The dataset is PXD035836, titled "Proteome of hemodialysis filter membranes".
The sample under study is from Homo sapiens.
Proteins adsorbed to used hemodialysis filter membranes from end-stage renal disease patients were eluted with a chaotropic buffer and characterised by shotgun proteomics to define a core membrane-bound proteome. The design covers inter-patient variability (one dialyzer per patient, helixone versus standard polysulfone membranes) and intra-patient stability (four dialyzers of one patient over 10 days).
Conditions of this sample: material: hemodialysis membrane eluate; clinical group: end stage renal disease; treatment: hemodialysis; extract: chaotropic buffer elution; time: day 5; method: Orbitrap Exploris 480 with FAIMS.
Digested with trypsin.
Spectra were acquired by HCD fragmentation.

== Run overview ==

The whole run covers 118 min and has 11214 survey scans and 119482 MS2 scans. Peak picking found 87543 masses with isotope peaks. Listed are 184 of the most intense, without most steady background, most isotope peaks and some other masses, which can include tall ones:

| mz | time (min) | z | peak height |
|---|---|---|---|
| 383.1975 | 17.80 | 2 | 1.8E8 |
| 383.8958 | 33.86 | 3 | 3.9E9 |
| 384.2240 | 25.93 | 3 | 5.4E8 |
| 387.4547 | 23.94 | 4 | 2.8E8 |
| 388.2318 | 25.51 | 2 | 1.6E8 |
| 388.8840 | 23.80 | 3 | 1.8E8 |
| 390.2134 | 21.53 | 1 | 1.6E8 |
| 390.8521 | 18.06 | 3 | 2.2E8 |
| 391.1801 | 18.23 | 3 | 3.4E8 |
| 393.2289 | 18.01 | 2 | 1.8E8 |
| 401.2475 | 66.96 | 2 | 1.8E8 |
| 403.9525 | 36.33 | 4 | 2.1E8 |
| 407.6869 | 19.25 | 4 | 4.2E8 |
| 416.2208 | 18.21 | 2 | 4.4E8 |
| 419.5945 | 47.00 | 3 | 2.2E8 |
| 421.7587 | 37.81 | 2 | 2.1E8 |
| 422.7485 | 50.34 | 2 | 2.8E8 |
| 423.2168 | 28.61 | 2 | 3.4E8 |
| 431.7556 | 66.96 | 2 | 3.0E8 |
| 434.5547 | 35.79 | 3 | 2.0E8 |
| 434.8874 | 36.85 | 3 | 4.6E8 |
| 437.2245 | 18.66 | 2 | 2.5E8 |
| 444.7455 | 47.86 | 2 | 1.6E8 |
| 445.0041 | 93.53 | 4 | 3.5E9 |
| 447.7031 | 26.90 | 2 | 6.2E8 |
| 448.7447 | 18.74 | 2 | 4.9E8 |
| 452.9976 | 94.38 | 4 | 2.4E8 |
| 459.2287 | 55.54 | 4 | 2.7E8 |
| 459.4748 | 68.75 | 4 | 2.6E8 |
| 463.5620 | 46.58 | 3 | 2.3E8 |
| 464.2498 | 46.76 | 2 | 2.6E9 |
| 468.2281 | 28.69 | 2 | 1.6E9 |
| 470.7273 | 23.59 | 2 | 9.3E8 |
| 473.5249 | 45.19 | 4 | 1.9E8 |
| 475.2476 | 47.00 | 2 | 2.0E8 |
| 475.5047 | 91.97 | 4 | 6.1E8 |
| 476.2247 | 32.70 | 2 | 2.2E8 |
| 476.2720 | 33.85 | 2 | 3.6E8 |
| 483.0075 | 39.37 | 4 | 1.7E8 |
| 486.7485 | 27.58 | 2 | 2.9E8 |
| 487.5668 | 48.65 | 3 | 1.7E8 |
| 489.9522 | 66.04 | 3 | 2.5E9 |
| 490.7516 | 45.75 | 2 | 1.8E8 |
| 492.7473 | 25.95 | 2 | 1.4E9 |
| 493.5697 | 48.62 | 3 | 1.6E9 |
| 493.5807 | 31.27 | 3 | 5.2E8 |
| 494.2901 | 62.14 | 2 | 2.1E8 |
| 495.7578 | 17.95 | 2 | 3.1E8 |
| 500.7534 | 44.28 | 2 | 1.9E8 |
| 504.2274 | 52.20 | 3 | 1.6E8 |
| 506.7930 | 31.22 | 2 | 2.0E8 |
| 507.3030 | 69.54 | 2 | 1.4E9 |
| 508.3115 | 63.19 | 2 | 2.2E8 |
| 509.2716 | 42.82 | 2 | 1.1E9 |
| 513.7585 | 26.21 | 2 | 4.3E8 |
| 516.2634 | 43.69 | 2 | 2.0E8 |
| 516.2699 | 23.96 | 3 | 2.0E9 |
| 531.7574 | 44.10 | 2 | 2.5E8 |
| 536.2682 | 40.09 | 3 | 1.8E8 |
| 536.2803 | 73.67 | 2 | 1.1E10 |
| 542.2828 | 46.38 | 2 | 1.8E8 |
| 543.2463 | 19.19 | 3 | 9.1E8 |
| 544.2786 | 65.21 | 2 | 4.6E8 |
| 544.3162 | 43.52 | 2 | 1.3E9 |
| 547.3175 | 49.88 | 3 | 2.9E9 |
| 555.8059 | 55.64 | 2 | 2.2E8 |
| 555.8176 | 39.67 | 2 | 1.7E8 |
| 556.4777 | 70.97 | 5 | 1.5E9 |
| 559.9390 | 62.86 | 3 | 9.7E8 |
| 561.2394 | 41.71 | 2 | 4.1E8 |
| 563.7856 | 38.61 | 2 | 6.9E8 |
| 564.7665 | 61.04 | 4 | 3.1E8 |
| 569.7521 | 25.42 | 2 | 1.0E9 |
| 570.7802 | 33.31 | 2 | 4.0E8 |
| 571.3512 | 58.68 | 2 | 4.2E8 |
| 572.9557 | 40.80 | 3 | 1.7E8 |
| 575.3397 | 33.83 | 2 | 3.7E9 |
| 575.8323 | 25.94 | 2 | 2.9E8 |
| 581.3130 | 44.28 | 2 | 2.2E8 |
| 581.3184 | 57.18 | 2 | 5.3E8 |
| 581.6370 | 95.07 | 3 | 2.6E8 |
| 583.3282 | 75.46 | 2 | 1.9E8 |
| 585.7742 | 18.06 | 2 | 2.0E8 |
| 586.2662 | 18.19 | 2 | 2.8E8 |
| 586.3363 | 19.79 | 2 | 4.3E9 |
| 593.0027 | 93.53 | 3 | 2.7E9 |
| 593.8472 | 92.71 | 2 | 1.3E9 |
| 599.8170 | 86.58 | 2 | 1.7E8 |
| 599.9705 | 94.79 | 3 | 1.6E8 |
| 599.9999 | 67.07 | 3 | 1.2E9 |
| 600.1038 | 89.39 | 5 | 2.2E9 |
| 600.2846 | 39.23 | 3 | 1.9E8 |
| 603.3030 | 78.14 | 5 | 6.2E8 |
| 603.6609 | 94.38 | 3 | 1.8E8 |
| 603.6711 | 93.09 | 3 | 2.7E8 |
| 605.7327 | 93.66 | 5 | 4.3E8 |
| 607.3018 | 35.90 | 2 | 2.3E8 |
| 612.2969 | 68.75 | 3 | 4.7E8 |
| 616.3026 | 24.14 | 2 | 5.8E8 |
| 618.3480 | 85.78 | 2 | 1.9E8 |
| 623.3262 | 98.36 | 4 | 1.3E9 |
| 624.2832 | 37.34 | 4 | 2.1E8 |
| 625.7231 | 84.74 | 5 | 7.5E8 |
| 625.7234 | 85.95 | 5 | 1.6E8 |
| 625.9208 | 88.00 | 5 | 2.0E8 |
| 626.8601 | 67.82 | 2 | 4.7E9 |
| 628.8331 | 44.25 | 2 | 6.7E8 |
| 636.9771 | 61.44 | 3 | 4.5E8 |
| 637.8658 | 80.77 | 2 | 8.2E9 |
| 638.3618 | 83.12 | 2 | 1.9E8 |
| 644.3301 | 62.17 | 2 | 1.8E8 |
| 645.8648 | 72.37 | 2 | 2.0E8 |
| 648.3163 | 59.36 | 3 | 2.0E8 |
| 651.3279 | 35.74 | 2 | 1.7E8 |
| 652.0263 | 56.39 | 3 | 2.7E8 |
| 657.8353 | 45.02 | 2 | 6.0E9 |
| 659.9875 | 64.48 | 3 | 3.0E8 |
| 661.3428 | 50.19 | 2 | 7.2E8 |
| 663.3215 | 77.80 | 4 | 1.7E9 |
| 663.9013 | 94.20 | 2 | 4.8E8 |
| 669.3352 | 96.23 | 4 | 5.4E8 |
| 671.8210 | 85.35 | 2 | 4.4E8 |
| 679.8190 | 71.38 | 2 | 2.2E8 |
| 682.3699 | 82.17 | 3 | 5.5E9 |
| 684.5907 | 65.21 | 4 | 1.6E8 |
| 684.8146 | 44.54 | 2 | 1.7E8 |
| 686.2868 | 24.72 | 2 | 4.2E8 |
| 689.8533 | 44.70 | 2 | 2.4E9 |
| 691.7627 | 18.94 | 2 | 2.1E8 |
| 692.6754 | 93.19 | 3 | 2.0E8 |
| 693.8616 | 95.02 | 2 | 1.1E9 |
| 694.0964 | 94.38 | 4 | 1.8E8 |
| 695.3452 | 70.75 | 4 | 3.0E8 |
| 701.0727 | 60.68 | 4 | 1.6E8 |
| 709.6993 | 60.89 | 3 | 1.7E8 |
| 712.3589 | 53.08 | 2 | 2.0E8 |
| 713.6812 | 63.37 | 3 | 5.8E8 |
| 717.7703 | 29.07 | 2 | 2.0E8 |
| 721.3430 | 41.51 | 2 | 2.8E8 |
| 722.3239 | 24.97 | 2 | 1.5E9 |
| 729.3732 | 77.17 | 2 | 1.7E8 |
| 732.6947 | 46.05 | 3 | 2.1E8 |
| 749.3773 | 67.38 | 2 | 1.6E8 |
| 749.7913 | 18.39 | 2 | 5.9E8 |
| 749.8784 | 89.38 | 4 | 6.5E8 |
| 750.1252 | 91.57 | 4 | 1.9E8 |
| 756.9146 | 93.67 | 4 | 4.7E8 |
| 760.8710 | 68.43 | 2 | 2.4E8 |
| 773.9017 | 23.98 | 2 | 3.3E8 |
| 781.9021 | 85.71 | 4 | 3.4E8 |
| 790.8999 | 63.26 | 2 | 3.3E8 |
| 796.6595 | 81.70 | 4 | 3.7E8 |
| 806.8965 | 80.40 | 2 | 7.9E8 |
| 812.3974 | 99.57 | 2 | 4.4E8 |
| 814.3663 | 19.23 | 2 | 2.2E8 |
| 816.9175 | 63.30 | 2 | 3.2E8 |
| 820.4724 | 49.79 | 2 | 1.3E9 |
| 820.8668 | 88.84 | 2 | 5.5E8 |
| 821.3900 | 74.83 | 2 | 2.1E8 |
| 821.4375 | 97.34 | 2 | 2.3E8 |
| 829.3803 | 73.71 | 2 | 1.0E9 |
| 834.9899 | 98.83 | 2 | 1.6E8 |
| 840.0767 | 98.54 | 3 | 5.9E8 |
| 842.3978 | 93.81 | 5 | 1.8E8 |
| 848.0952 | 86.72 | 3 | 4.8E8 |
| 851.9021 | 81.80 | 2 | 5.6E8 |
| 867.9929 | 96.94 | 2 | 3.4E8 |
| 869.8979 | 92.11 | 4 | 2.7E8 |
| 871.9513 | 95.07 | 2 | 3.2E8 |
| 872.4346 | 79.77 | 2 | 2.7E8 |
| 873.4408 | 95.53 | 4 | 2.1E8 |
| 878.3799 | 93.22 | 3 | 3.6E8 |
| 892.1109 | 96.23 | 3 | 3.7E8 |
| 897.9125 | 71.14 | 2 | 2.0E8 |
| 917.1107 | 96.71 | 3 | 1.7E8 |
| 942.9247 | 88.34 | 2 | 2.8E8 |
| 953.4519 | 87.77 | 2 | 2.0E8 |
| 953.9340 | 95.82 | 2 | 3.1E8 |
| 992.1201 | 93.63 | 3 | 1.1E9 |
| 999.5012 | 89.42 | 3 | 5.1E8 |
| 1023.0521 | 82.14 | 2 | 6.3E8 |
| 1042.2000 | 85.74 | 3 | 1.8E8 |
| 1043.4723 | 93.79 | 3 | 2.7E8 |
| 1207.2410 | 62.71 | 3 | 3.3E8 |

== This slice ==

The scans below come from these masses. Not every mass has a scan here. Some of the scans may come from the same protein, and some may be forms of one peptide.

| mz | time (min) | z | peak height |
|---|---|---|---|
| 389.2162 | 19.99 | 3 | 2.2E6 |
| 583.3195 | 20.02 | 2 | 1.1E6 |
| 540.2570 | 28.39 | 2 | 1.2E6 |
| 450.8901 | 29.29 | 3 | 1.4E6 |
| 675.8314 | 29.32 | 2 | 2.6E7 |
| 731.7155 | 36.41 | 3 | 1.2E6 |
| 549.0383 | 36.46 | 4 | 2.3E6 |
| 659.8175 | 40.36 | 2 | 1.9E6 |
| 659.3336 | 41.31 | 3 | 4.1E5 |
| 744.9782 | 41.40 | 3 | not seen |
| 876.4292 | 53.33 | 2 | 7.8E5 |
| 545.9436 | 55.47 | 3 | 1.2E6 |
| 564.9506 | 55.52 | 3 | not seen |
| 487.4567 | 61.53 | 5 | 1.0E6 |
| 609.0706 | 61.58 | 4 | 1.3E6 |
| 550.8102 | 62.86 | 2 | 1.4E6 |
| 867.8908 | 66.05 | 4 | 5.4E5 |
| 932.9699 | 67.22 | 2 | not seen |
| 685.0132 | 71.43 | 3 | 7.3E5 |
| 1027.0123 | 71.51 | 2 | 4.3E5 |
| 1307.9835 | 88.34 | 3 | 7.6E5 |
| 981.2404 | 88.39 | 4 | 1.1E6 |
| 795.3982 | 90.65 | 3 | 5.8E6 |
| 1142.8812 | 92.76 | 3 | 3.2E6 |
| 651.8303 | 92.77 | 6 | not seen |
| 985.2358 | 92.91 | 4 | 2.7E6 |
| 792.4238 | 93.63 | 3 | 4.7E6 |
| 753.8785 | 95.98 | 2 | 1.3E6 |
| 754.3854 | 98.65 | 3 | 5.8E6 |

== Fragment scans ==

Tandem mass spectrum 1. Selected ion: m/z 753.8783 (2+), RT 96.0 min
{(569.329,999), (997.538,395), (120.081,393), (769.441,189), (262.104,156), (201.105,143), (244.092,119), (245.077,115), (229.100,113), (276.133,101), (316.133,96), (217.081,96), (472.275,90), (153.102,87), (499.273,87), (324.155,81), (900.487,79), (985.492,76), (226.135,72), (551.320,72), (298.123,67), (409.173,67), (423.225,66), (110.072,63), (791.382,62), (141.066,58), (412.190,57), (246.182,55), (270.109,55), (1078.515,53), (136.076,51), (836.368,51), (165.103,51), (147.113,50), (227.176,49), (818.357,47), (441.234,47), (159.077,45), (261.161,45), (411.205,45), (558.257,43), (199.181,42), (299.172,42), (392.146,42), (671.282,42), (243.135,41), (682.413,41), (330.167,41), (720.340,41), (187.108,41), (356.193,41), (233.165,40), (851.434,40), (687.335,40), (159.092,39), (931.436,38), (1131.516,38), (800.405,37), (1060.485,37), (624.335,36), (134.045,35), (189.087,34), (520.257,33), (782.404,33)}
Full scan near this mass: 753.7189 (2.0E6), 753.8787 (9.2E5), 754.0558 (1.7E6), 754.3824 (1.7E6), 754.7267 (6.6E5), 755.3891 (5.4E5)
Interpreted peaks:
imm(F)	120.081
y(1)	134.045
a(2)	189.087
b(2)	217.081
y(2)-18	244.092
y(2)-17	245.077
y(2)	262.104
int. LNA	299.172
b(3)	330.167
int. QLN	356.193
y(3)-17	392.146
y(3)	409.173
b(6)	687.335
b(7)-18	782.404
b(7)	800.405
y(8)-17	931.436
b(9)	985.492
What it could be: {"SELTQQLNALFQD": "confident"}
Source protein: Apolipoprotein A-IV (APOA4, P06727)

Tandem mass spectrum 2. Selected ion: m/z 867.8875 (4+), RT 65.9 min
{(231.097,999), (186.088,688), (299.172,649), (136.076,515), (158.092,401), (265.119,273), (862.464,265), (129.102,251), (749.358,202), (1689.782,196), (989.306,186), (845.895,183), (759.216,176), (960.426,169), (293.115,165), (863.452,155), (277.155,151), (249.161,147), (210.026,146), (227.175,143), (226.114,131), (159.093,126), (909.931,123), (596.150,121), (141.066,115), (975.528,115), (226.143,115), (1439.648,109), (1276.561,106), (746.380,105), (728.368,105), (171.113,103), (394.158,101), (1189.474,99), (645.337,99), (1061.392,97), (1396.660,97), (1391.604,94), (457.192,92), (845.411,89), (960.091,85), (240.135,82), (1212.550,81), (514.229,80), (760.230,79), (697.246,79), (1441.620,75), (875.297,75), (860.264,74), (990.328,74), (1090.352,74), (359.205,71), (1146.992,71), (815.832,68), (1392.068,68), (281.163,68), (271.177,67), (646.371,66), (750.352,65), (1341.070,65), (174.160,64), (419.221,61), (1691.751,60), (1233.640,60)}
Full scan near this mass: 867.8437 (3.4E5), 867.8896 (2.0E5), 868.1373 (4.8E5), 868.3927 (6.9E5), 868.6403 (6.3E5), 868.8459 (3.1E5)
Interpreted peaks:
y(1)-18	129.102
imm(Y)	136.076
a(2)	158.092
imm(W)	159.093
b(2)	186.088
a(3)	271.177
b(3)-18	281.163
b(3)	299.172
int. EPTE	457.192
y(5)	646.371
y(7)-17	845.411
y(7)	862.464
y(23)^3	960.091
y(23)^3 iso1	960.426
y(8)	975.528
y(18)^2	1146.992
y(23)^2	1439.648
y(14)	1689.782
What it could be: {"NAIYEPTEEEC[Carbamidomethyl]EWKPDEEDEISEELKEK": "probable"}
Source protein: Nucleosome assembly protein 1-like 1 (NAP1L1, P55209)

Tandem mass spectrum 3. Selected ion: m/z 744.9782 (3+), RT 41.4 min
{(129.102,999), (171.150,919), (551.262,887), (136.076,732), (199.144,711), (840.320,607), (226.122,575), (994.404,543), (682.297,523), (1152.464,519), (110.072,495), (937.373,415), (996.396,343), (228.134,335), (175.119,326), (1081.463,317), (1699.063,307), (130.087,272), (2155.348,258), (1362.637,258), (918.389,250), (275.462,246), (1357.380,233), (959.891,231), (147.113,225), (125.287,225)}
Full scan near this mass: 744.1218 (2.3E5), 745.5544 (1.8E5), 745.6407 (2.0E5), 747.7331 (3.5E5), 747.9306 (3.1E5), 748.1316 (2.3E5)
Interpreted peaks:
imm(Y)	136.076
y(1)	175.119
y(7)	840.320
b(8)	918.389
y(8)	937.373
y(9)	994.404
b(9)	1081.463
y(11)	1152.464
What it could be: {"KEDSC[Carbamidomethyl]QLGYSAGPC[Carbamidomethyl]MGM[Oxidation]T[Dehydrated]SR": "unlikely", "KEDSC[Carbamidomethyl]QLGYSAGPC[Carbamidomethyl]M[Oxidation]GMT[Dehydrated]SR": "unlikely", "KEDSC[Carbamidomethyl]QLGYSAGPC[Carbamidomethyl]M[Oxidation]GMTS[Dehydrated]R": "unlikely"}
The peaks do not settle the modification site.
Source protein: Protein AMBP (AMBP, P02760), if the peptide is right

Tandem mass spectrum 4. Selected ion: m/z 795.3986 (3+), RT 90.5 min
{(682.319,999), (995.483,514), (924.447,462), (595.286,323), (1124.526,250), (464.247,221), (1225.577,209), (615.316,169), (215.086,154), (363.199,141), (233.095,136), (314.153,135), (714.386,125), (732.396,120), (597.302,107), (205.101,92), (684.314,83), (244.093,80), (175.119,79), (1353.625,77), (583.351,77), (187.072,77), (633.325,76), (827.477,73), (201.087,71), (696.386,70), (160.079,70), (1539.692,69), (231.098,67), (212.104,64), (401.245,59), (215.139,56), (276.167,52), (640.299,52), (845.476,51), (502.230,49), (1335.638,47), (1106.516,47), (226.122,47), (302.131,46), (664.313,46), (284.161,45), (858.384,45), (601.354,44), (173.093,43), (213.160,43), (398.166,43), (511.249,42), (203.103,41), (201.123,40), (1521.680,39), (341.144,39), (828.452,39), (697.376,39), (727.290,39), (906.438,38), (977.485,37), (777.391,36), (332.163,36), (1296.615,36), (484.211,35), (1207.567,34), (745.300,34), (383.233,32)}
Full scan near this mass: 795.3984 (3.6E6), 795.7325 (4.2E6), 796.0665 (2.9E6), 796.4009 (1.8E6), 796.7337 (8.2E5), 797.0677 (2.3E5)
Interpreted peaks:
int. AT	173.093
y(1)	175.119
int. GE	187.072
int. EA	201.087
int. TV	201.123
int. TE-28	203.103
a(2)	205.101
int. LV	213.160
b(2)-18	215.086
int. TL	215.139
int. TE	231.098
b(2)	233.095
int. GEG	244.093
y(2)	276.167
b(3)-18	314.153
b(3)	332.163
y(3)	363.199
y(4)	464.247
b(5)-18	502.230
y(5)	595.286
b(6)-18	615.316
b(6)	633.325
y(12)-17^2	640.299
y(6)-18	664.313
y(6)	682.319
b(7)-18	714.386
b(7)	732.396
y(7)-18	777.391
b(8)-18	827.477
b(8)	845.476
y(8)-18	906.438
y(8)	924.447
y(9)	995.483
y(10)-18	1106.516
y(10)	1124.526
y(11)-18	1207.567
y(11)	1225.577
y(12)	1296.615
y(13)	1353.625
y(15)-18	1521.680
y(15)	1539.692
What it could be: {"MTVSTLVLGEGATEAEISMTSTR": "confident"}
Source protein: Protein AMBP (AMBP, P02760)

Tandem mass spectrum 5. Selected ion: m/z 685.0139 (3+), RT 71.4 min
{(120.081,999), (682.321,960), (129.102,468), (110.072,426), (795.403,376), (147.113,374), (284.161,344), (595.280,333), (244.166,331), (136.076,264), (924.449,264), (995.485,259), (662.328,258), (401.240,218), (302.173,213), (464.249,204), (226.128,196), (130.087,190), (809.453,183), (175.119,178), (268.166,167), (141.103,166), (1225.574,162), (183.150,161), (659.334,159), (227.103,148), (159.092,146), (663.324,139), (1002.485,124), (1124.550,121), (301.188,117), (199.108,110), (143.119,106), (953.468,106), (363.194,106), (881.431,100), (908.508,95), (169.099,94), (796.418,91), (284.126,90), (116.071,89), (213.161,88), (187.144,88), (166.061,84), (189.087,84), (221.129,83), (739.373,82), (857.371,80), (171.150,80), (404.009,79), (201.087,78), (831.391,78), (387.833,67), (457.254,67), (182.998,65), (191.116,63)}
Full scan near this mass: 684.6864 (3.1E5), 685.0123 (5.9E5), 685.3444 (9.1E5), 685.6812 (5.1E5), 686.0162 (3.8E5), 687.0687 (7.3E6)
Relative to scan 4, the neutral mass is about 331.15 Da lighter. The peaks in common include that scan's y(1), y(4), y(6), y(8), y(9) and y(11). Shifted by that mass: that scan's b(6) to 302.173 (b(3) here), b(7) to 401.240 (b(4) here).
Interpreted peaks:
y(1)	175.119
b(2)	189.087
b(3)-18	284.161
b(3)	302.173
b(4)	401.240
y(4)	464.249
y(6)	682.321
y(7)	795.403
y(8)	924.449
y(9)	995.485
y(11)	1225.574
What it could be: {"STLVLGEGATEAEISMTSTR": "confident"}
Source protein: Protein AMBP (AMBP, P02760)

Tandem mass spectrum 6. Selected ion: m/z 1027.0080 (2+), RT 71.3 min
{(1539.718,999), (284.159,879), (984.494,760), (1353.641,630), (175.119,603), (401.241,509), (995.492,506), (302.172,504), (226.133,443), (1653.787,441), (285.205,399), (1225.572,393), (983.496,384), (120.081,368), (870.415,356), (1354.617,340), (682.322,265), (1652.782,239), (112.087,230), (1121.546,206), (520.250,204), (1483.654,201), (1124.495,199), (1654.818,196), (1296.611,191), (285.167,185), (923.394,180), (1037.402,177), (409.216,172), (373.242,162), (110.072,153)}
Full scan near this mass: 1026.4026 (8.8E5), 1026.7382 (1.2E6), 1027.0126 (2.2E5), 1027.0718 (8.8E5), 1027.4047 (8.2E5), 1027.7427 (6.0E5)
Same neutral mass as scan 5, at another charge and at about the same time. The peaks in common include scan 5's b(3), b(4), y(1), y(6), y(9) and y(11).
Interpreted peaks:
imm(R-17)	112.087
y(1)	175.119
b(3)-18	284.159
b(3)	302.172
b(4)	401.241
y(6)	682.322
y(19)^2	983.496
y(9)	995.492
y(11)	1225.572
y(12)	1296.611
y(13)	1353.641
y(15)	1539.718
y(16)	1652.782
y(16) iso1	1653.787
What it could be: {"STLVLGEGATEAEISMTSTR": "confident"}
Source protein: Protein AMBP (AMBP, P02760)

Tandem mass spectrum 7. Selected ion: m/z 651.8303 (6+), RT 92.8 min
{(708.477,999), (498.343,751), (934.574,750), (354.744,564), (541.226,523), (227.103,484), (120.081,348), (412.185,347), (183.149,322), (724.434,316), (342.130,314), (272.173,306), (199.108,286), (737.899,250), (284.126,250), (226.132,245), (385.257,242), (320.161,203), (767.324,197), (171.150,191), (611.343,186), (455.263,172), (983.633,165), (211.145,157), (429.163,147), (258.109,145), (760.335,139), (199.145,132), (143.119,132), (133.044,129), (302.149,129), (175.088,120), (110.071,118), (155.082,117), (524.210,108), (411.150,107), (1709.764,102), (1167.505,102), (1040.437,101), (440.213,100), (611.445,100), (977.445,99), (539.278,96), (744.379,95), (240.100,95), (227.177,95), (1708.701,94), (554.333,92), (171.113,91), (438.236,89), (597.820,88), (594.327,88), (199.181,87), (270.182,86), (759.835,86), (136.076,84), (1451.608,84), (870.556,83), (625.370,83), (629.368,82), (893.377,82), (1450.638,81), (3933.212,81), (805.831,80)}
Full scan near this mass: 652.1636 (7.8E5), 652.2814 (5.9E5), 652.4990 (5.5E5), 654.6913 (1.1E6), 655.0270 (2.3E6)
Interpreted peaks:
imm(F)	120.081
imm(C(cam))	133.044
int. VA-28	143.119
int. PG	155.082
int. VA	171.113
a(2)	171.150
int. IP-28	183.149
int. PE-28	199.108
b(2)	199.145
int. IL-28	199.181
int. IP	211.145
int. PE	227.103
int. IL	227.177
int. EQ-18	240.100
int. EQ	258.109
b(3)	270.182
y(2)	272.173
int. PGE	284.126
int. PED	342.130
y(6)^2	354.744
y(3)	385.257
int. PGEQ	412.185
int. PEDS	429.163
b(5)-17	438.236
b(5)	455.263
y(4)	498.343
int. PGEQE	541.226
b(6)	554.333
b(7)-17	594.327
y(6)	708.477
b(8)	724.434
y(13)^2	737.899
y(8)	934.574
What it could be: {"VVAQGVGIPEDSIFTMADRGEC[Carbamidomethyl]VPGEQEPEPILIPR": "probable"}
Source protein: Protein AMBP (AMBP, P02760)

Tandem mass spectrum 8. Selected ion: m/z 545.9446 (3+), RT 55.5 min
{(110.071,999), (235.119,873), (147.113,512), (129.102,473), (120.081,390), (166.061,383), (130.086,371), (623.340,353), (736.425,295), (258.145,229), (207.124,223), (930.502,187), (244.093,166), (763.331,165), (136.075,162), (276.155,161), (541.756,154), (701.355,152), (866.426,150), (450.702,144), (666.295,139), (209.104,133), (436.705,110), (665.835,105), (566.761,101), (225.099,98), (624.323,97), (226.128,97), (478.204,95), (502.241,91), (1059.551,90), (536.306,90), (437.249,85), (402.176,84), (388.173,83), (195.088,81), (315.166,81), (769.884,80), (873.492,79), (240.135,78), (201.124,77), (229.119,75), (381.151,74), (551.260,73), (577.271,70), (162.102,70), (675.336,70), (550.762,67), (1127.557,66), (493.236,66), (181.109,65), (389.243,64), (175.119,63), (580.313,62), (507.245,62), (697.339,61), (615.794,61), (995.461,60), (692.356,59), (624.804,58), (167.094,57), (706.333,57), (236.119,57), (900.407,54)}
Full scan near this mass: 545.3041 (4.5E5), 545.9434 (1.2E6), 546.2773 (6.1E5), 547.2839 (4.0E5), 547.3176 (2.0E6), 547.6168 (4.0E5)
Interpreted peaks:
imm(H)	110.071
imm(F)	120.081
y(1)-18	129.102
y(1)-17	130.086
y(1)	147.113
int. GH-28	167.094
int. HA-28	181.109
int. GH	195.088
int. LS	201.124
a(2)	207.124
int. HA	209.104
int. VE	229.119
b(2)	235.119
int. AGD	244.093
y(2)-18	258.145
y(2)	276.155
int. HAGD	381.151
y(3)	389.243
y(7)^2	437.249
b(9)^2	450.702
b(5)	478.204
b(10)^2	507.245
y(4)	536.306
b(11)-18^2	541.756
b(11)^2	550.762
b(11)^2 iso1	551.260
b(6)	577.271
y(5)	623.340
y(12)^2	665.835
y(13)-18^2	692.356
y(13)^2	701.355
y(6)	736.425
b(8)	763.331
y(14)^2	769.884
y(7)	873.492
b(9)	900.407
y(8)	930.502
b(10)-18	995.461
y(9)	1059.551
What it could be: {"PHAGDVEGHLSFLEK": "confident"}
Source protein: Apolipoprotein A-IV (APOA4, P06727)

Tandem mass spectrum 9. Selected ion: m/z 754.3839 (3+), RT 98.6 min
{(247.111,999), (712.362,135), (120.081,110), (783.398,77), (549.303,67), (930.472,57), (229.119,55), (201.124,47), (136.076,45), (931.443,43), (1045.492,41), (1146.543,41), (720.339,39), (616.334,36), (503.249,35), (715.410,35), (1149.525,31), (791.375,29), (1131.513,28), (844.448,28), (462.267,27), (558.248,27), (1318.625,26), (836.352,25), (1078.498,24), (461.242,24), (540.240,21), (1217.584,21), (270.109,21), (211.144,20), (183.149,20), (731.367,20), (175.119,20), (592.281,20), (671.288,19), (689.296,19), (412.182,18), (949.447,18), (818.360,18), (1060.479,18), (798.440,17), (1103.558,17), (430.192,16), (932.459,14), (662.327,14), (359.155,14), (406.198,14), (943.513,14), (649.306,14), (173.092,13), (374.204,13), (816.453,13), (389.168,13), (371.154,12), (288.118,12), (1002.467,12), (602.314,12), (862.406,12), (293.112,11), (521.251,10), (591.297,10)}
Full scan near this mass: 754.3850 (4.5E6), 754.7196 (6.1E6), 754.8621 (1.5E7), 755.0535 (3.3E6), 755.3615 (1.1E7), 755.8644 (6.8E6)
Interpreted peaks:
imm(F)	120.081
imm(Y)	136.076
y(1)	175.119
a(2)	201.124
b(2)	229.119
int. ATD-18	270.109
int. ATD	288.118
int. TATD	389.168
int. LYE	406.198
y(4)	462.267
int. EPLY	503.249
y(5)	549.303
b(5)	602.314
int. PLYEL	616.334
y(6)	712.362
b(6)	731.367
y(7)	783.398
a(7)	816.453
b(7)	844.448
y(8)	930.472
b(8)	943.513
y(9)	1045.492
y(10)	1146.543
y(11)	1217.584
y(12)	1318.625
What it could be: {"VEPLYELVTATDFAYSSTVR": "confident"}
Source protein: Complement component C8 beta chain (C8B, P07358)

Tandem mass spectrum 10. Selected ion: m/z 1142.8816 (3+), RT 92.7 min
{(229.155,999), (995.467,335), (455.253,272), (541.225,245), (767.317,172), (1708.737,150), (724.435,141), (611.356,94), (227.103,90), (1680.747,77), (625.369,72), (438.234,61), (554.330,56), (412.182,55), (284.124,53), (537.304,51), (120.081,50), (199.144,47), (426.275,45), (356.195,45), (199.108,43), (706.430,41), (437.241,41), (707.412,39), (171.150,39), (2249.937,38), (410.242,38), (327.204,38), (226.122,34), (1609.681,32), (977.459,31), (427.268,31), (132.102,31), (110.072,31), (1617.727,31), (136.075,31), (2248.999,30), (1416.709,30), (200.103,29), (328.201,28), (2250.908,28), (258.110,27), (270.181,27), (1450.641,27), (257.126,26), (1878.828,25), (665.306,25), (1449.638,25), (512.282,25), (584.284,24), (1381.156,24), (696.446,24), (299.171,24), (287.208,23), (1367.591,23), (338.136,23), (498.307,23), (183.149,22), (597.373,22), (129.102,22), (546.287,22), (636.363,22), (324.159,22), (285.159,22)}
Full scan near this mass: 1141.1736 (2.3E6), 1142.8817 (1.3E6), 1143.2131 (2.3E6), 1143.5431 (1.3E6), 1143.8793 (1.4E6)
Against scan 7, the neutral mass is about 479.32 Da lighter. The peaks in common include that scan's b(2), b(3), b(6) and b(8). Shifted by that mass: scan 7's y(6) to 229.155 (y(2) here).
Interpreted peaks:
imm(F)	120.081
y(1)	132.102
a(2)	171.150
int. PE-28	199.108
b(2)	199.144
int. AQ	200.103
int. PE	227.103
y(2)	229.155
int. AQG	257.126
int. EQ	258.110
b(3)	270.181
int. PGE	284.124
int. QGV	285.159
int. VAQ	299.171
int. GVGI	327.204
int. VAQG	356.195
int. PGEQ	412.182
y(4)-18	437.241
b(5)-17	438.234
b(6)-17	537.304
int. PGEQE	541.225
b(6)	554.330
b(7)	611.356
b(8)-18	706.430
b(8)-17	707.412
b(8)	724.435
y(9)-18	977.459
y(9)	995.467
What it could be: {"VVAQGVGIPEDSIFTMADRGEC[Carbamidomethyl]VPGEQEPEPI": "probable"}
Source protein: Protein AMBP (AMBP, P02760)

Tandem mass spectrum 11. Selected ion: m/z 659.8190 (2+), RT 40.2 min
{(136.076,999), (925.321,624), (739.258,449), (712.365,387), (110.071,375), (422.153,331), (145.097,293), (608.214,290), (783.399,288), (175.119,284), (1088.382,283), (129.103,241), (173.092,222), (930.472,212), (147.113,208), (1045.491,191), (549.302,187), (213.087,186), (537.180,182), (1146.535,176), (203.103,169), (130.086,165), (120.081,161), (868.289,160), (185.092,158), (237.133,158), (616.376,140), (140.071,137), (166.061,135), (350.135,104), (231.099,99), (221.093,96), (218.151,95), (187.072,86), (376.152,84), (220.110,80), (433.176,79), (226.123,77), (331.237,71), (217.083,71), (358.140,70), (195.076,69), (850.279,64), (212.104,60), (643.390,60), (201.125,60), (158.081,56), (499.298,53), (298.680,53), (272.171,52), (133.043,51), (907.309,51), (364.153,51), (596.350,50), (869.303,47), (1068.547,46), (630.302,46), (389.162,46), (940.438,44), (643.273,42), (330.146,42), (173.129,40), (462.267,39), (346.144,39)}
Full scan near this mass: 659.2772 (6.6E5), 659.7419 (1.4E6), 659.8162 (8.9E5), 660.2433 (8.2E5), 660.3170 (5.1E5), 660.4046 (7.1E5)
Against scan 9, the neutral mass is about 942.51 Da lighter. Shared peaks include that scan's y(1), y(4), y(5), y(6), y(7), y(8), y(9) and y(10).
Interpreted peaks:
imm(F)	120.081
imm(Y)	136.076
a(2)	145.097
b(2)	173.092
y(1)	175.119
b(4)	389.162
y(4)	462.267
y(5)	549.302
y(6)	712.365
y(7)	783.399
y(8)	930.472
y(9)	1045.491
y(10)	1146.535
What it could be: {"TATDFAYSSTVR": "confident"}
Source protein: Complement component C8 beta chain (C8B, P07358)

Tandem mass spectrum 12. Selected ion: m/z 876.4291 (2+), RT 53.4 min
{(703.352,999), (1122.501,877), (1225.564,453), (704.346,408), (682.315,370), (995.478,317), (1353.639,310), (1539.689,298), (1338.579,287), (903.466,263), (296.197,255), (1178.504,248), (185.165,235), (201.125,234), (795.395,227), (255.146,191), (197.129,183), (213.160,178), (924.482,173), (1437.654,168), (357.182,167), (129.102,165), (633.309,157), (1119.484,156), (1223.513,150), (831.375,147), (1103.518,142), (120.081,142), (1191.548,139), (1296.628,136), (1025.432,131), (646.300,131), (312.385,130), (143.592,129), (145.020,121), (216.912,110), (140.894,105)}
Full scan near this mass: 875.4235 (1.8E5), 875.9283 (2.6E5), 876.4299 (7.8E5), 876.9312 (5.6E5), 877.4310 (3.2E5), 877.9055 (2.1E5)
Relative to scan 6, this peptide measures about 301.16 Da lighter. Shared peaks include that scan's y(6), y(9), y(11), y(12), y(13) and y(15).
Interpreted peaks:
a(2)	185.165
b(2)	213.160
y(6)	682.315
y(7)	795.395
y(9)	995.478
y(11)	1225.564
y(12)	1296.628
y(13)	1353.639
y(15)	1539.689
What it could be: {"VLGEGATEAEISMTSTR": "probable"}
Source protein: Protein AMBP (AMBP, P02760)

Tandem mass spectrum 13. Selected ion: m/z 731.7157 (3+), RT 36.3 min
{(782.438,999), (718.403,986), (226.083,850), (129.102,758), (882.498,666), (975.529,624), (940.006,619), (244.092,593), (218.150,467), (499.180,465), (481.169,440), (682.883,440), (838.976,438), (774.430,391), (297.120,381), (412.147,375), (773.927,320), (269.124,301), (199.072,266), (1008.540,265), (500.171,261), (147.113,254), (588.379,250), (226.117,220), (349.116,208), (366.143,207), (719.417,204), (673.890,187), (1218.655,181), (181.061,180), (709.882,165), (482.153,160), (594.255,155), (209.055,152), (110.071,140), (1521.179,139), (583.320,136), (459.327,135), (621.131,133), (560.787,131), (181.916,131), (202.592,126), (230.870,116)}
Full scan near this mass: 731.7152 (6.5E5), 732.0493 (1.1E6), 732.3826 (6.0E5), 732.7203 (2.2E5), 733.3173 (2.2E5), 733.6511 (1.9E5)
Interpreted peaks:
imm(H)	110.071
y(1)-18	129.102
y(1)	147.113
y(2)	218.150
b(2)-18	226.083
b(2)	244.092
b(3)-18	297.120
b(4)-18	412.147
y(4)	459.327
b(5)-18	499.180
b(5)-17	500.171
y(5)	588.379
y(12)-18^2	673.890
y(12)^2	682.883
y(13)-17^2	709.882
y(13)^2	718.403
y(14)-17^2	773.927
y(7)	774.430
y(14)^2	782.438
y(15)^2	838.976
y(16)^2	882.498
y(17)^2	940.006
y(18)^2	975.529
y(9)	1008.540
What it could be: {"ENADSLQASLRPHADELKAK": "confident"}
Source protein: Apolipoprotein A-IV (APOA4, P06727)

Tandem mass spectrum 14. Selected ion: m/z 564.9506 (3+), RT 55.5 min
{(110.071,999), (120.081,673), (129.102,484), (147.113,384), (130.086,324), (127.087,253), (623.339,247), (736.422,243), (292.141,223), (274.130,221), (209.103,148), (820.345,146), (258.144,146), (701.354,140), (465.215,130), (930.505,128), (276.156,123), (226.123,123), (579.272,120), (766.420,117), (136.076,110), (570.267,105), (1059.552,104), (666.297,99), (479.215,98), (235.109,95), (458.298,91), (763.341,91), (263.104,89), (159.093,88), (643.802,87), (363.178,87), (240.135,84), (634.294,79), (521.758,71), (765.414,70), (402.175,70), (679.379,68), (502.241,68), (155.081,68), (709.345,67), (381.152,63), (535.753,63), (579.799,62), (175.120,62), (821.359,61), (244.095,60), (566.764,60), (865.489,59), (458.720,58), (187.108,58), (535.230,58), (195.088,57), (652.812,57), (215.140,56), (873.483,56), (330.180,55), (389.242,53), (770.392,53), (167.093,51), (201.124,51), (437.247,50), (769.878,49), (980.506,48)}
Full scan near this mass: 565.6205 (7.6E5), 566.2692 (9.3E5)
Compared with scan 8, the neutral mass is about 57.02 Da heavier. The peaks in common include scan 8's y(5), y(6), y(7), y(7)^2, y(8), y(9), y(13)^2 and y(14)^2. Shifted by that mass, divided by the ion's charge: that scan's b(2) to 292.141 (b(3) here), b(5) to 535.230 (b(6) here), b(6) to 634.294 (b(7) here), b(8) to 820.345 (b(9) here), b(9)^2 to 479.215 (b(10)^2 here).
Interpreted peaks:
imm(H)	110.071
imm(F)	120.081
a(2)	127.087
y(1)-18	129.102
y(1)-17	130.086
y(1)	147.113
b(2)	155.081
int. GH-28	167.093
int. GH	195.088
int. LS	201.124
int. HA	209.103
int. SF	235.109
int. AGD	244.095
y(2)-18	258.144
b(3)-18	274.130
y(2)	276.156
b(3)	292.141
b(4)	363.178
int. HAGD	381.152
y(3)	389.242
y(7)^2	437.247
b(10)^2	479.215
y(9)-17^2	521.758
b(6)	535.230
b(11)^2	535.753
b(12)-18^2	570.267
b(12)^2	579.272
y(5)	623.339
b(7)	634.294
b(13)-18^2	643.802
b(13)^2	652.812
y(13)^2	701.354
b(14)^2	709.345
y(6)	736.422
b(8)	763.341
y(14)^2	769.878
b(9)	820.345
y(7)	873.483
y(8)	930.505
y(9)	1059.552
What it could be: {"GPHAGDVEGHLSFLEK": "confident"}
Source protein: Apolipoprotein A-IV (APOA4, P06727)

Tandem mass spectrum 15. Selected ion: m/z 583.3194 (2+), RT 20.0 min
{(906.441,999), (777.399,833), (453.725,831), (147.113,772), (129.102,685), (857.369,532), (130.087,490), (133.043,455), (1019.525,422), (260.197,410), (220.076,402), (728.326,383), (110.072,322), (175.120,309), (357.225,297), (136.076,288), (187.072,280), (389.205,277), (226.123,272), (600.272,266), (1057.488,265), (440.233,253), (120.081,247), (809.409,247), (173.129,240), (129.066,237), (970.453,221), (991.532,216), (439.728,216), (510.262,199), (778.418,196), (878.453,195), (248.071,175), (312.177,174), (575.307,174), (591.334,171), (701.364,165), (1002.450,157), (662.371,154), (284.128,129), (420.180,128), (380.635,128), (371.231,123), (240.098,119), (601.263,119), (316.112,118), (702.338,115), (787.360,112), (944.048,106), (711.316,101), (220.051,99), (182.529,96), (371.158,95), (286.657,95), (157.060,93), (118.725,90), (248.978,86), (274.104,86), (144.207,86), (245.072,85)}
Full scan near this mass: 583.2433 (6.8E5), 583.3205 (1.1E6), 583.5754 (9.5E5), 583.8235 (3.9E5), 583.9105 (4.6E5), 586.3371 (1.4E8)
Interpreted peaks:
imm(H)	110.072
y(1)-18	129.102
y(1)-17	130.087
y(1)	147.113
a(2)	173.129
int. AD	187.072
y(2)	260.197
int. ADE	316.112
b(3)	357.225
y(3)-18	371.231
b(7)^2	389.205
b(8)^2	453.725
b(9)^2	510.262
y(5)	575.307
b(5)	591.334
b(6)	662.371
b(7)	777.399
y(7)	809.409
b(8)	906.441
a(9)	991.532
b(9)	1019.525
What it could be: {"SLRPHADELK": "confident"}
Source protein: Apolipoprotein A-IV (APOA4, P06727)

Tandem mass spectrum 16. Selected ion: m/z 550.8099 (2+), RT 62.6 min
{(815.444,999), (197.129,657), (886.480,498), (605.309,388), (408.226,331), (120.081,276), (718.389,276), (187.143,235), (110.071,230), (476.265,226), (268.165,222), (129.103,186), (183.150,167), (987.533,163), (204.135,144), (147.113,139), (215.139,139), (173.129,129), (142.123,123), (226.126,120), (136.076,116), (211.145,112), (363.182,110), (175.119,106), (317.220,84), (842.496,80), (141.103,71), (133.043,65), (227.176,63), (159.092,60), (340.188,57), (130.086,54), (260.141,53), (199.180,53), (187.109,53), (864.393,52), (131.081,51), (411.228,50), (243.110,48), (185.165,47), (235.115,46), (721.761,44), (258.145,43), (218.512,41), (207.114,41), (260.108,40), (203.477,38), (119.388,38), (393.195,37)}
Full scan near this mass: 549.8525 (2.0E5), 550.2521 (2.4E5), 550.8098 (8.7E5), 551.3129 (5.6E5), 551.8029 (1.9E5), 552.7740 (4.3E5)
Interpreted peaks:
y(1)	175.119
int. PL-28	183.150
a(2)	187.143
b(2)-18	197.129
int. PL	211.145
b(2)	215.139
b(3)-18	268.165
int. PLE	340.188
y(3)	363.182
y(7)^2	408.226
y(4)	476.265
y(5)	605.309
y(6)	718.389
y(7)	815.444
y(8)	886.480
y(9)	987.533
What it could be: {"LTAPLEIGMR": "confident"}
Source protein: Promotilin (MLN, P12872)

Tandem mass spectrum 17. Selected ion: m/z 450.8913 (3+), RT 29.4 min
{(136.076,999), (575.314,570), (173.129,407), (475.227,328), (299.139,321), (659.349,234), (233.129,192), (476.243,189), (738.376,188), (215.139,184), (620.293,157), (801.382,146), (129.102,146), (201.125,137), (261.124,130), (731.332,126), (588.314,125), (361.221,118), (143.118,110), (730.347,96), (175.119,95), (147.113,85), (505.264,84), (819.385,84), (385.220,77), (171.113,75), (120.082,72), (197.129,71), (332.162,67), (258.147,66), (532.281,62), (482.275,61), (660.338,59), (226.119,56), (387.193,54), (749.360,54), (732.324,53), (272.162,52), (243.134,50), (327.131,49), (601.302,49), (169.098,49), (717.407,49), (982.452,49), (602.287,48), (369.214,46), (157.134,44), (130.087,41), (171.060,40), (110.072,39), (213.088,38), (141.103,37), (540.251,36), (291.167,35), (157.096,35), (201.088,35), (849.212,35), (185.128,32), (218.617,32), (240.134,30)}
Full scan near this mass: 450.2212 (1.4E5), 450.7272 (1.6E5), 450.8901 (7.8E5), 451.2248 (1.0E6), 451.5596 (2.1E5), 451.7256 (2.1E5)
Interpreted peaks:
y(1)-18	129.102
y(1)-17	130.087
imm(Y)	136.076
y(1)	147.113
a(2)	173.129
b(2)	201.125
y(2)-18	258.147
b(3)	272.162
int. APY	332.162
b(4)	369.214
y(3)-17	387.193
y(4)	505.264
b(5)	532.281
y(9)^2	540.251
y(5)-18	602.287
y(5)	620.293
y(6)-18	730.347
y(6)-17	731.332
y(7)-18	801.382
y(7)	819.385
y(8)	982.452
What it could be: {"SLAPYAQDTQEK": "confident"}
Source protein: Apolipoprotein A-IV (APOA4, P06727)

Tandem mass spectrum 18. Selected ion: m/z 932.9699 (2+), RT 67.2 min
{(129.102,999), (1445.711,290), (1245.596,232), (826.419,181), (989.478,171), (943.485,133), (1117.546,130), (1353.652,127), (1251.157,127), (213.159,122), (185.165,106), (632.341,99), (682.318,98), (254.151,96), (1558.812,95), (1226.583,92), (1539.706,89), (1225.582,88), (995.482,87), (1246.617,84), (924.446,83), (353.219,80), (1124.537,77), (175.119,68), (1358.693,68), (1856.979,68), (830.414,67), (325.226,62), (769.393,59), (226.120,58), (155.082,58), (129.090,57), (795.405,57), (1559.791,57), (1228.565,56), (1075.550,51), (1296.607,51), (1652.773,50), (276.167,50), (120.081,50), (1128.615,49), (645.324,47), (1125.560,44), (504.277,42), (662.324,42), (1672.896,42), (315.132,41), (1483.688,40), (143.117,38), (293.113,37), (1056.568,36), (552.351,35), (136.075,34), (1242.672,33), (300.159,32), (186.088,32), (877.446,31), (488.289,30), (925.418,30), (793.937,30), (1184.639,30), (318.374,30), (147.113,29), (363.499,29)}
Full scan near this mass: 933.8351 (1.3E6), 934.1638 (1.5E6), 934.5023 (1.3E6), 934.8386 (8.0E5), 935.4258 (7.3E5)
Compared with scan 12, this peptide measures about 113.08 Da heavier. Shared peaks include scan 12's y(6), y(7), y(9), y(11), y(12), y(13) and y(15).
Interpreted peaks:
y(1)	175.119
a(2)	185.165
b(2)	213.159
y(2)	276.167
int. GEGA	315.132
y(6)	682.318
y(7)	795.405
y(8)	924.446
y(9)	995.482
y(10)	1124.537
y(11)	1225.582
y(11) iso1	1226.583
y(12)	1296.607
y(13)	1353.652
y(15)	1539.706
y(16)	1652.773
What it could be: {"LVLGEGATEAEISMTSTR": "confident"}
Source protein: Protein AMBP (AMBP, P02760)

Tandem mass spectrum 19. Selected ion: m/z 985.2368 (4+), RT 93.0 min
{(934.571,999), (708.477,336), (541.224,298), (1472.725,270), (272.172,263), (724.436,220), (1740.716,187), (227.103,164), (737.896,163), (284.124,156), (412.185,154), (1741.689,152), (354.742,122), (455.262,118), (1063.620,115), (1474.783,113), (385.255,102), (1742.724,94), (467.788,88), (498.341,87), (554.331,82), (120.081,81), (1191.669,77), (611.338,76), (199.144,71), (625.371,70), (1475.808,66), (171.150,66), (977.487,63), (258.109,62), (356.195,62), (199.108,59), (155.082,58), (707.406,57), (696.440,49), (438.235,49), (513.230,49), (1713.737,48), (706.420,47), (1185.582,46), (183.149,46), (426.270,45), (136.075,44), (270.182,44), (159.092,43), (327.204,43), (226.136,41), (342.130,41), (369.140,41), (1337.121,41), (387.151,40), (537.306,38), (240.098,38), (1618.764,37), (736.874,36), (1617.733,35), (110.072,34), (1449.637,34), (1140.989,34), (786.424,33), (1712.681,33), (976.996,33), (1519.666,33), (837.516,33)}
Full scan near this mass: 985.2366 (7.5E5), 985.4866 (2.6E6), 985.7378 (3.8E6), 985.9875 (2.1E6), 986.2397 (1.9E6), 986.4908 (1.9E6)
Interpreted peaks: no ion series assigned
What it could be: no confident match

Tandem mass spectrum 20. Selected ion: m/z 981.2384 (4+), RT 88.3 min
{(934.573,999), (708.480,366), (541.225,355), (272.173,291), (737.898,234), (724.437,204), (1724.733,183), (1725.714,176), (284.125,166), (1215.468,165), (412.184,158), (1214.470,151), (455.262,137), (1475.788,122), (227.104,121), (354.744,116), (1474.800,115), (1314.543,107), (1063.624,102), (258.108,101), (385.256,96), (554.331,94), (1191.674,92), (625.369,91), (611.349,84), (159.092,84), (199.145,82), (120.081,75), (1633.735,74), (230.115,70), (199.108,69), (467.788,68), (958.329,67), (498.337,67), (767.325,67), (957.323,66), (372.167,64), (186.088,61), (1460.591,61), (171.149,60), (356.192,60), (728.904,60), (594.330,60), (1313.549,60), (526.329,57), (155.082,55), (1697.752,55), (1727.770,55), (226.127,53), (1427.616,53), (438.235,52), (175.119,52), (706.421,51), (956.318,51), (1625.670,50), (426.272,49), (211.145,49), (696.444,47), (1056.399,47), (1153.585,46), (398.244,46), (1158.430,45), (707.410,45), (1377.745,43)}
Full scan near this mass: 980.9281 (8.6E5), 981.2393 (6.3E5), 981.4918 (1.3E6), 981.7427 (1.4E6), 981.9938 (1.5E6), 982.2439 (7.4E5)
Compared with scan 7, the neutral mass is about 15.99 Da heavier. Recurring here: that scan's b(8), y(2), y(3), y(4), y(6), y(6)^2, y(8) and y(13)^2.
Interpreted peaks:
imm(F)	120.081
int. PG	155.082
a(2)	171.149
y(1)	175.119
int. QG	186.088
int. PE-28	199.108
b(2)	199.145
int. IP	211.145
int. PE	227.104
int. EQ-28	230.115
int. EQ	258.108
y(2)	272.173
int. PGE	284.125
y(6)^2	354.744
int. VAQG	356.192
y(3)	385.256
b(4)	398.244
int. PGEQ	412.184
b(5)-17	438.235
b(5)	455.262
y(8)^2	467.788
y(4)	498.337
int. PGEQE	541.225
b(6)	554.331
b(7)-17	594.330
b(7)	611.349
a(8)	696.444
b(8)-18	706.421
b(8)-17	707.410
y(6)	708.480
b(8)	724.437
y(13)-18^2	728.904
y(13)^2	737.898
y(8)	934.573
y(9)	1063.624
y(10)	1191.674
y(12)	1377.745
y(13)	1474.800
What it could be: {"VVAQGVGIPEDSIFTM[Oxidation]ADRGEC[Carbamidomethyl]VPGEQEPEPILIPR": "probable"}
Source protein: Protein AMBP (AMBP, P02760)

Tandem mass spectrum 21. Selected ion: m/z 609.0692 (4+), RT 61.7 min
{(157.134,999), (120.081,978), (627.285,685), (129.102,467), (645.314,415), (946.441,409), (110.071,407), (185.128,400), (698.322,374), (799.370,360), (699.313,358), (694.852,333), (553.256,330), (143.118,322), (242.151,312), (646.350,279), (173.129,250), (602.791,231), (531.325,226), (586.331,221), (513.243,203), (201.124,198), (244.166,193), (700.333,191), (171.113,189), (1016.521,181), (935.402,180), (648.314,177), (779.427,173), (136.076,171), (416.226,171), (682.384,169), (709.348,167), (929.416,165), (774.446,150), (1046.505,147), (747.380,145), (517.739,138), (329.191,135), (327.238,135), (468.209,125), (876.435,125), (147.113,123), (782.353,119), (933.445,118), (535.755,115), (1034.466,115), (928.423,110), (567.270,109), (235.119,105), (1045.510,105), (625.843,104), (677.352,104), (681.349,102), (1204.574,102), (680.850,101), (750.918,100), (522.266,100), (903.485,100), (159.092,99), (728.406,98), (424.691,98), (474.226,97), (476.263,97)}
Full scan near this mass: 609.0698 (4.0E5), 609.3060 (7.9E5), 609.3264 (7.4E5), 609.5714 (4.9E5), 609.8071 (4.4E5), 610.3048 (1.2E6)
Interpreted peaks:
imm(H)	110.071
imm(F)	120.081
y(1)-18	129.102
a(2)	143.118
y(1)	147.113
b(2)	171.113
b(5)	476.263
y(4)	531.325
b(11)^2	535.755
y(10)^2	625.843
y(5)	646.350
b(7)	648.314
y(11)^2	682.384
b(14)-18^2	700.333
b(14)^2	709.348
b(8)	747.380
y(12)^2	750.918
y(6)	774.446
y(13)^2	779.427
b(9)	876.435
y(7)	903.485
b(10)	933.445
What it could be: {"LGPHAGDVEGHLSFLEKDLRDK": "confident"}
Source protein: Apolipoprotein A-IV (APOA4, P06727)

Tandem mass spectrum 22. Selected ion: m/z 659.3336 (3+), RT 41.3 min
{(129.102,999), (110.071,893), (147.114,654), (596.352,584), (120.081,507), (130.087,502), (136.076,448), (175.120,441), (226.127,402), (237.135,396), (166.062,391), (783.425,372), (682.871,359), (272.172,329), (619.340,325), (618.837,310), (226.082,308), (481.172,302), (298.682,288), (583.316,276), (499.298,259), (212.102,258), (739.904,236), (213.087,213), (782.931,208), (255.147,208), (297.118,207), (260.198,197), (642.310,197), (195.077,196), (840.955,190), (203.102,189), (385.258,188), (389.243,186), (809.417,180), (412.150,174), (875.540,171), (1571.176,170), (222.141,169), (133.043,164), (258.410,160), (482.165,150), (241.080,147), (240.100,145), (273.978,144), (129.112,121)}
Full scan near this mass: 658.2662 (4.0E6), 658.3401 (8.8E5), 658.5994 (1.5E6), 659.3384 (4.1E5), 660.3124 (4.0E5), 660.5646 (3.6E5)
Against scan 15, the neutral mass is about 810.35 Da heavier. Shared peaks include that scan's y(1), y(2) and y(7).
Interpreted peaks:
imm(H)	110.071
y(1)-18	129.102
imm(R)	129.112
y(1)-17	130.087
y(1)	147.114
b(2)	226.082
y(2)	260.198
b(3)	297.118
y(3)	389.243
b(4)	412.150
b(5)-18	481.172
y(10)^2	583.316
y(11)^2	618.837
y(11)^2 iso1	619.340
y(12)^2	682.871
y(14)^2	782.931
y(14)^2 iso1	783.425
y(7)	809.417
What it could be: {"[Glu->pyro-Glu]-ENADSLQASLRPHADELK": "likely"}
Source protein: Apolipoprotein A-IV (APOA4, P06727), if the peptide is right

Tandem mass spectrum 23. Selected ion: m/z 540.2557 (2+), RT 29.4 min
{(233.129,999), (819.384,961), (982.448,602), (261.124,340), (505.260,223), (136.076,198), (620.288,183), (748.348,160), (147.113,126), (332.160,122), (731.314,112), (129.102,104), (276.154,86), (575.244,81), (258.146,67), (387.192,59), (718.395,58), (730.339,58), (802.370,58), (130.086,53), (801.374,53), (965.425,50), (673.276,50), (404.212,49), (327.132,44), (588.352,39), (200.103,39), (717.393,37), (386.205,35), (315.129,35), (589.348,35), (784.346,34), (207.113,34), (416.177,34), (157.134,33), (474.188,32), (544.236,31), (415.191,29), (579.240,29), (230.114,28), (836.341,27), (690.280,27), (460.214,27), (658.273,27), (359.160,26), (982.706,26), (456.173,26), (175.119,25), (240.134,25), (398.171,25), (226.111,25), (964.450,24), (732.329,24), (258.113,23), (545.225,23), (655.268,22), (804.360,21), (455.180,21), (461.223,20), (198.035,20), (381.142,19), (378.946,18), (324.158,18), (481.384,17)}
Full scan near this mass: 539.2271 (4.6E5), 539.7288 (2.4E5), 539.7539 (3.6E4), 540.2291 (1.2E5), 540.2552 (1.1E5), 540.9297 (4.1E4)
Against scan 17, the neutral mass is about 271.16 Da lighter. The peaks in common include scan 17's y(1), y(4), y(5), y(7) and y(8). Shifted by that mass: that scan's b(5) to 261.124 (b(2) here).
Interpreted peaks:
y(1)-18	129.102
y(1)-17	130.086
imm(Y)	136.076
y(1)	147.113
int. AQ	200.103
int. TQ	230.114
a(2)	233.129
y(2)-18	258.146
b(2)	261.124
y(2)	276.154
int. AQD	315.129
b(3)	332.160
y(3)-18	386.205
y(3)-17	387.192
y(3)	404.212
int. AQDT	416.177
b(4)	460.214
y(4)	505.260
b(5)	575.244
y(5)	620.288
y(6)-18	730.339
y(6)-17	731.314
y(6)	748.348
y(7)-18	801.374
b(7)	804.360
y(7)	819.384
y(8)-17	965.425
y(8)	982.448
What it could be: {"PYAQDTQEK": "confident"}
Source protein: Apolipoprotein A-IV (APOA4, P06727)

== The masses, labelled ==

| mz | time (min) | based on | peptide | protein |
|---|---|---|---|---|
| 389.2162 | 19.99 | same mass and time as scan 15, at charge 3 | SLRPHADELK | APOA4 |
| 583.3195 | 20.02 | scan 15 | SLRPHADELK | APOA4 |
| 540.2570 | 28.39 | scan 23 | PYAQDTQEK | APOA4 |
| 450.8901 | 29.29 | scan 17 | SLAPYAQDTQEK | APOA4 |
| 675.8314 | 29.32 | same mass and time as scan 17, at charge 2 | SLAPYAQDTQEK | APOA4 |
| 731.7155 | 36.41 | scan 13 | ENADSLQASLRPHADELKAK | APOA4 |
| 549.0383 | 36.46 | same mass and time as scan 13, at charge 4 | ENADSLQASLRPHADELKAK | APOA4 |
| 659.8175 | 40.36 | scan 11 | TATDFAYSSTVR | C8B |
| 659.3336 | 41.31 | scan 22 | [Glu->pyro-Glu]-ENADSLQASLRPHADELK (uncertain) | APOA4, if the peptide is right |
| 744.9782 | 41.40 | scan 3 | KEDSC[Carbamidomethyl]QLGYSAGPC[Carbamidomethyl]MGM[Oxidation]T[Dehydrated]SR (only a guess) | AMBP, if the peptide is right |
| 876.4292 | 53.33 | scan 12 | VLGEGATEAEISMTSTR | AMBP |
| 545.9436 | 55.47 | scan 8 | PHAGDVEGHLSFLEK | APOA4 |
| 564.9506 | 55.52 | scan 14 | GPHAGDVEGHLSFLEK | APOA4 |
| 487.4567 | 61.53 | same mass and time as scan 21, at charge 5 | LGPHAGDVEGHLSFLEKDLRDK | APOA4 |
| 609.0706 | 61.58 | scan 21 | LGPHAGDVEGHLSFLEKDLRDK | APOA4 |
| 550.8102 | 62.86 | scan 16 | LTAPLEIGMR | MLN |
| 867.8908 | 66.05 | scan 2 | NAIYEPTEEEC[Carbamidomethyl]EWKPDEEDEISEELKEK | NAP1L1 |
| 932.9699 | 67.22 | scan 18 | LVLGEGATEAEISMTSTR | AMBP |
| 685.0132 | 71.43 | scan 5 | STLVLGEGATEAEISMTSTR | AMBP |
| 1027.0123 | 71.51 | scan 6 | STLVLGEGATEAEISMTSTR | AMBP |
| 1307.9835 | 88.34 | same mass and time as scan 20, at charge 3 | VVAQGVGIPEDSIFTM[Oxidation]ADRGEC[Carbamidomethyl]VPGEQEPEPILIPR | AMBP |
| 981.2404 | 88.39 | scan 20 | VVAQGVGIPEDSIFTM[Oxidation]ADRGEC[Carbamidomethyl]VPGEQEPEPILIPR | AMBP |
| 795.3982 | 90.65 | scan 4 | MTVSTLVLGEGATEAEISMTSTR | AMBP |
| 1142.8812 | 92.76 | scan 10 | VVAQGVGIPEDSIFTMADRGEC[Carbamidomethyl]VPGEQEPEPI | AMBP |
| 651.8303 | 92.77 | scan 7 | VVAQGVGIPEDSIFTMADRGEC[Carbamidomethyl]VPGEQEPEPILIPR | AMBP |
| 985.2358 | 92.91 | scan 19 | unassigned | - |
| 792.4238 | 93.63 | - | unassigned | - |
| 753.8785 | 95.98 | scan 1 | SELTQQLNALFQD | APOA4 |
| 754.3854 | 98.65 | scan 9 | VEPLYELVTATDFAYSSTVR | C8B |

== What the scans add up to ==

- Scans 1, 8, 13, 14, 15, 17, 21 and 23: 8 peptides of Apolipoprotein A-IV (APOA4, P06727). These scans cover residues 52-64, 170-189, 222-233 and 329-350 of its 396 residues. Scan 22 may belong here too.
- Scans 4, 5, 6, 7, 10, 12, 18 and 20: 6 peptides of Protein AMBP (AMBP, P02760). These scans cover residues 63-85 and 167-202 of its 352 residues. Scan 3 may belong here too.
- Scans 9 and 11: 2 peptides of Complement component C8 beta chain (C8B, P07358). These scans cover residues 467-486 of its 591 residues.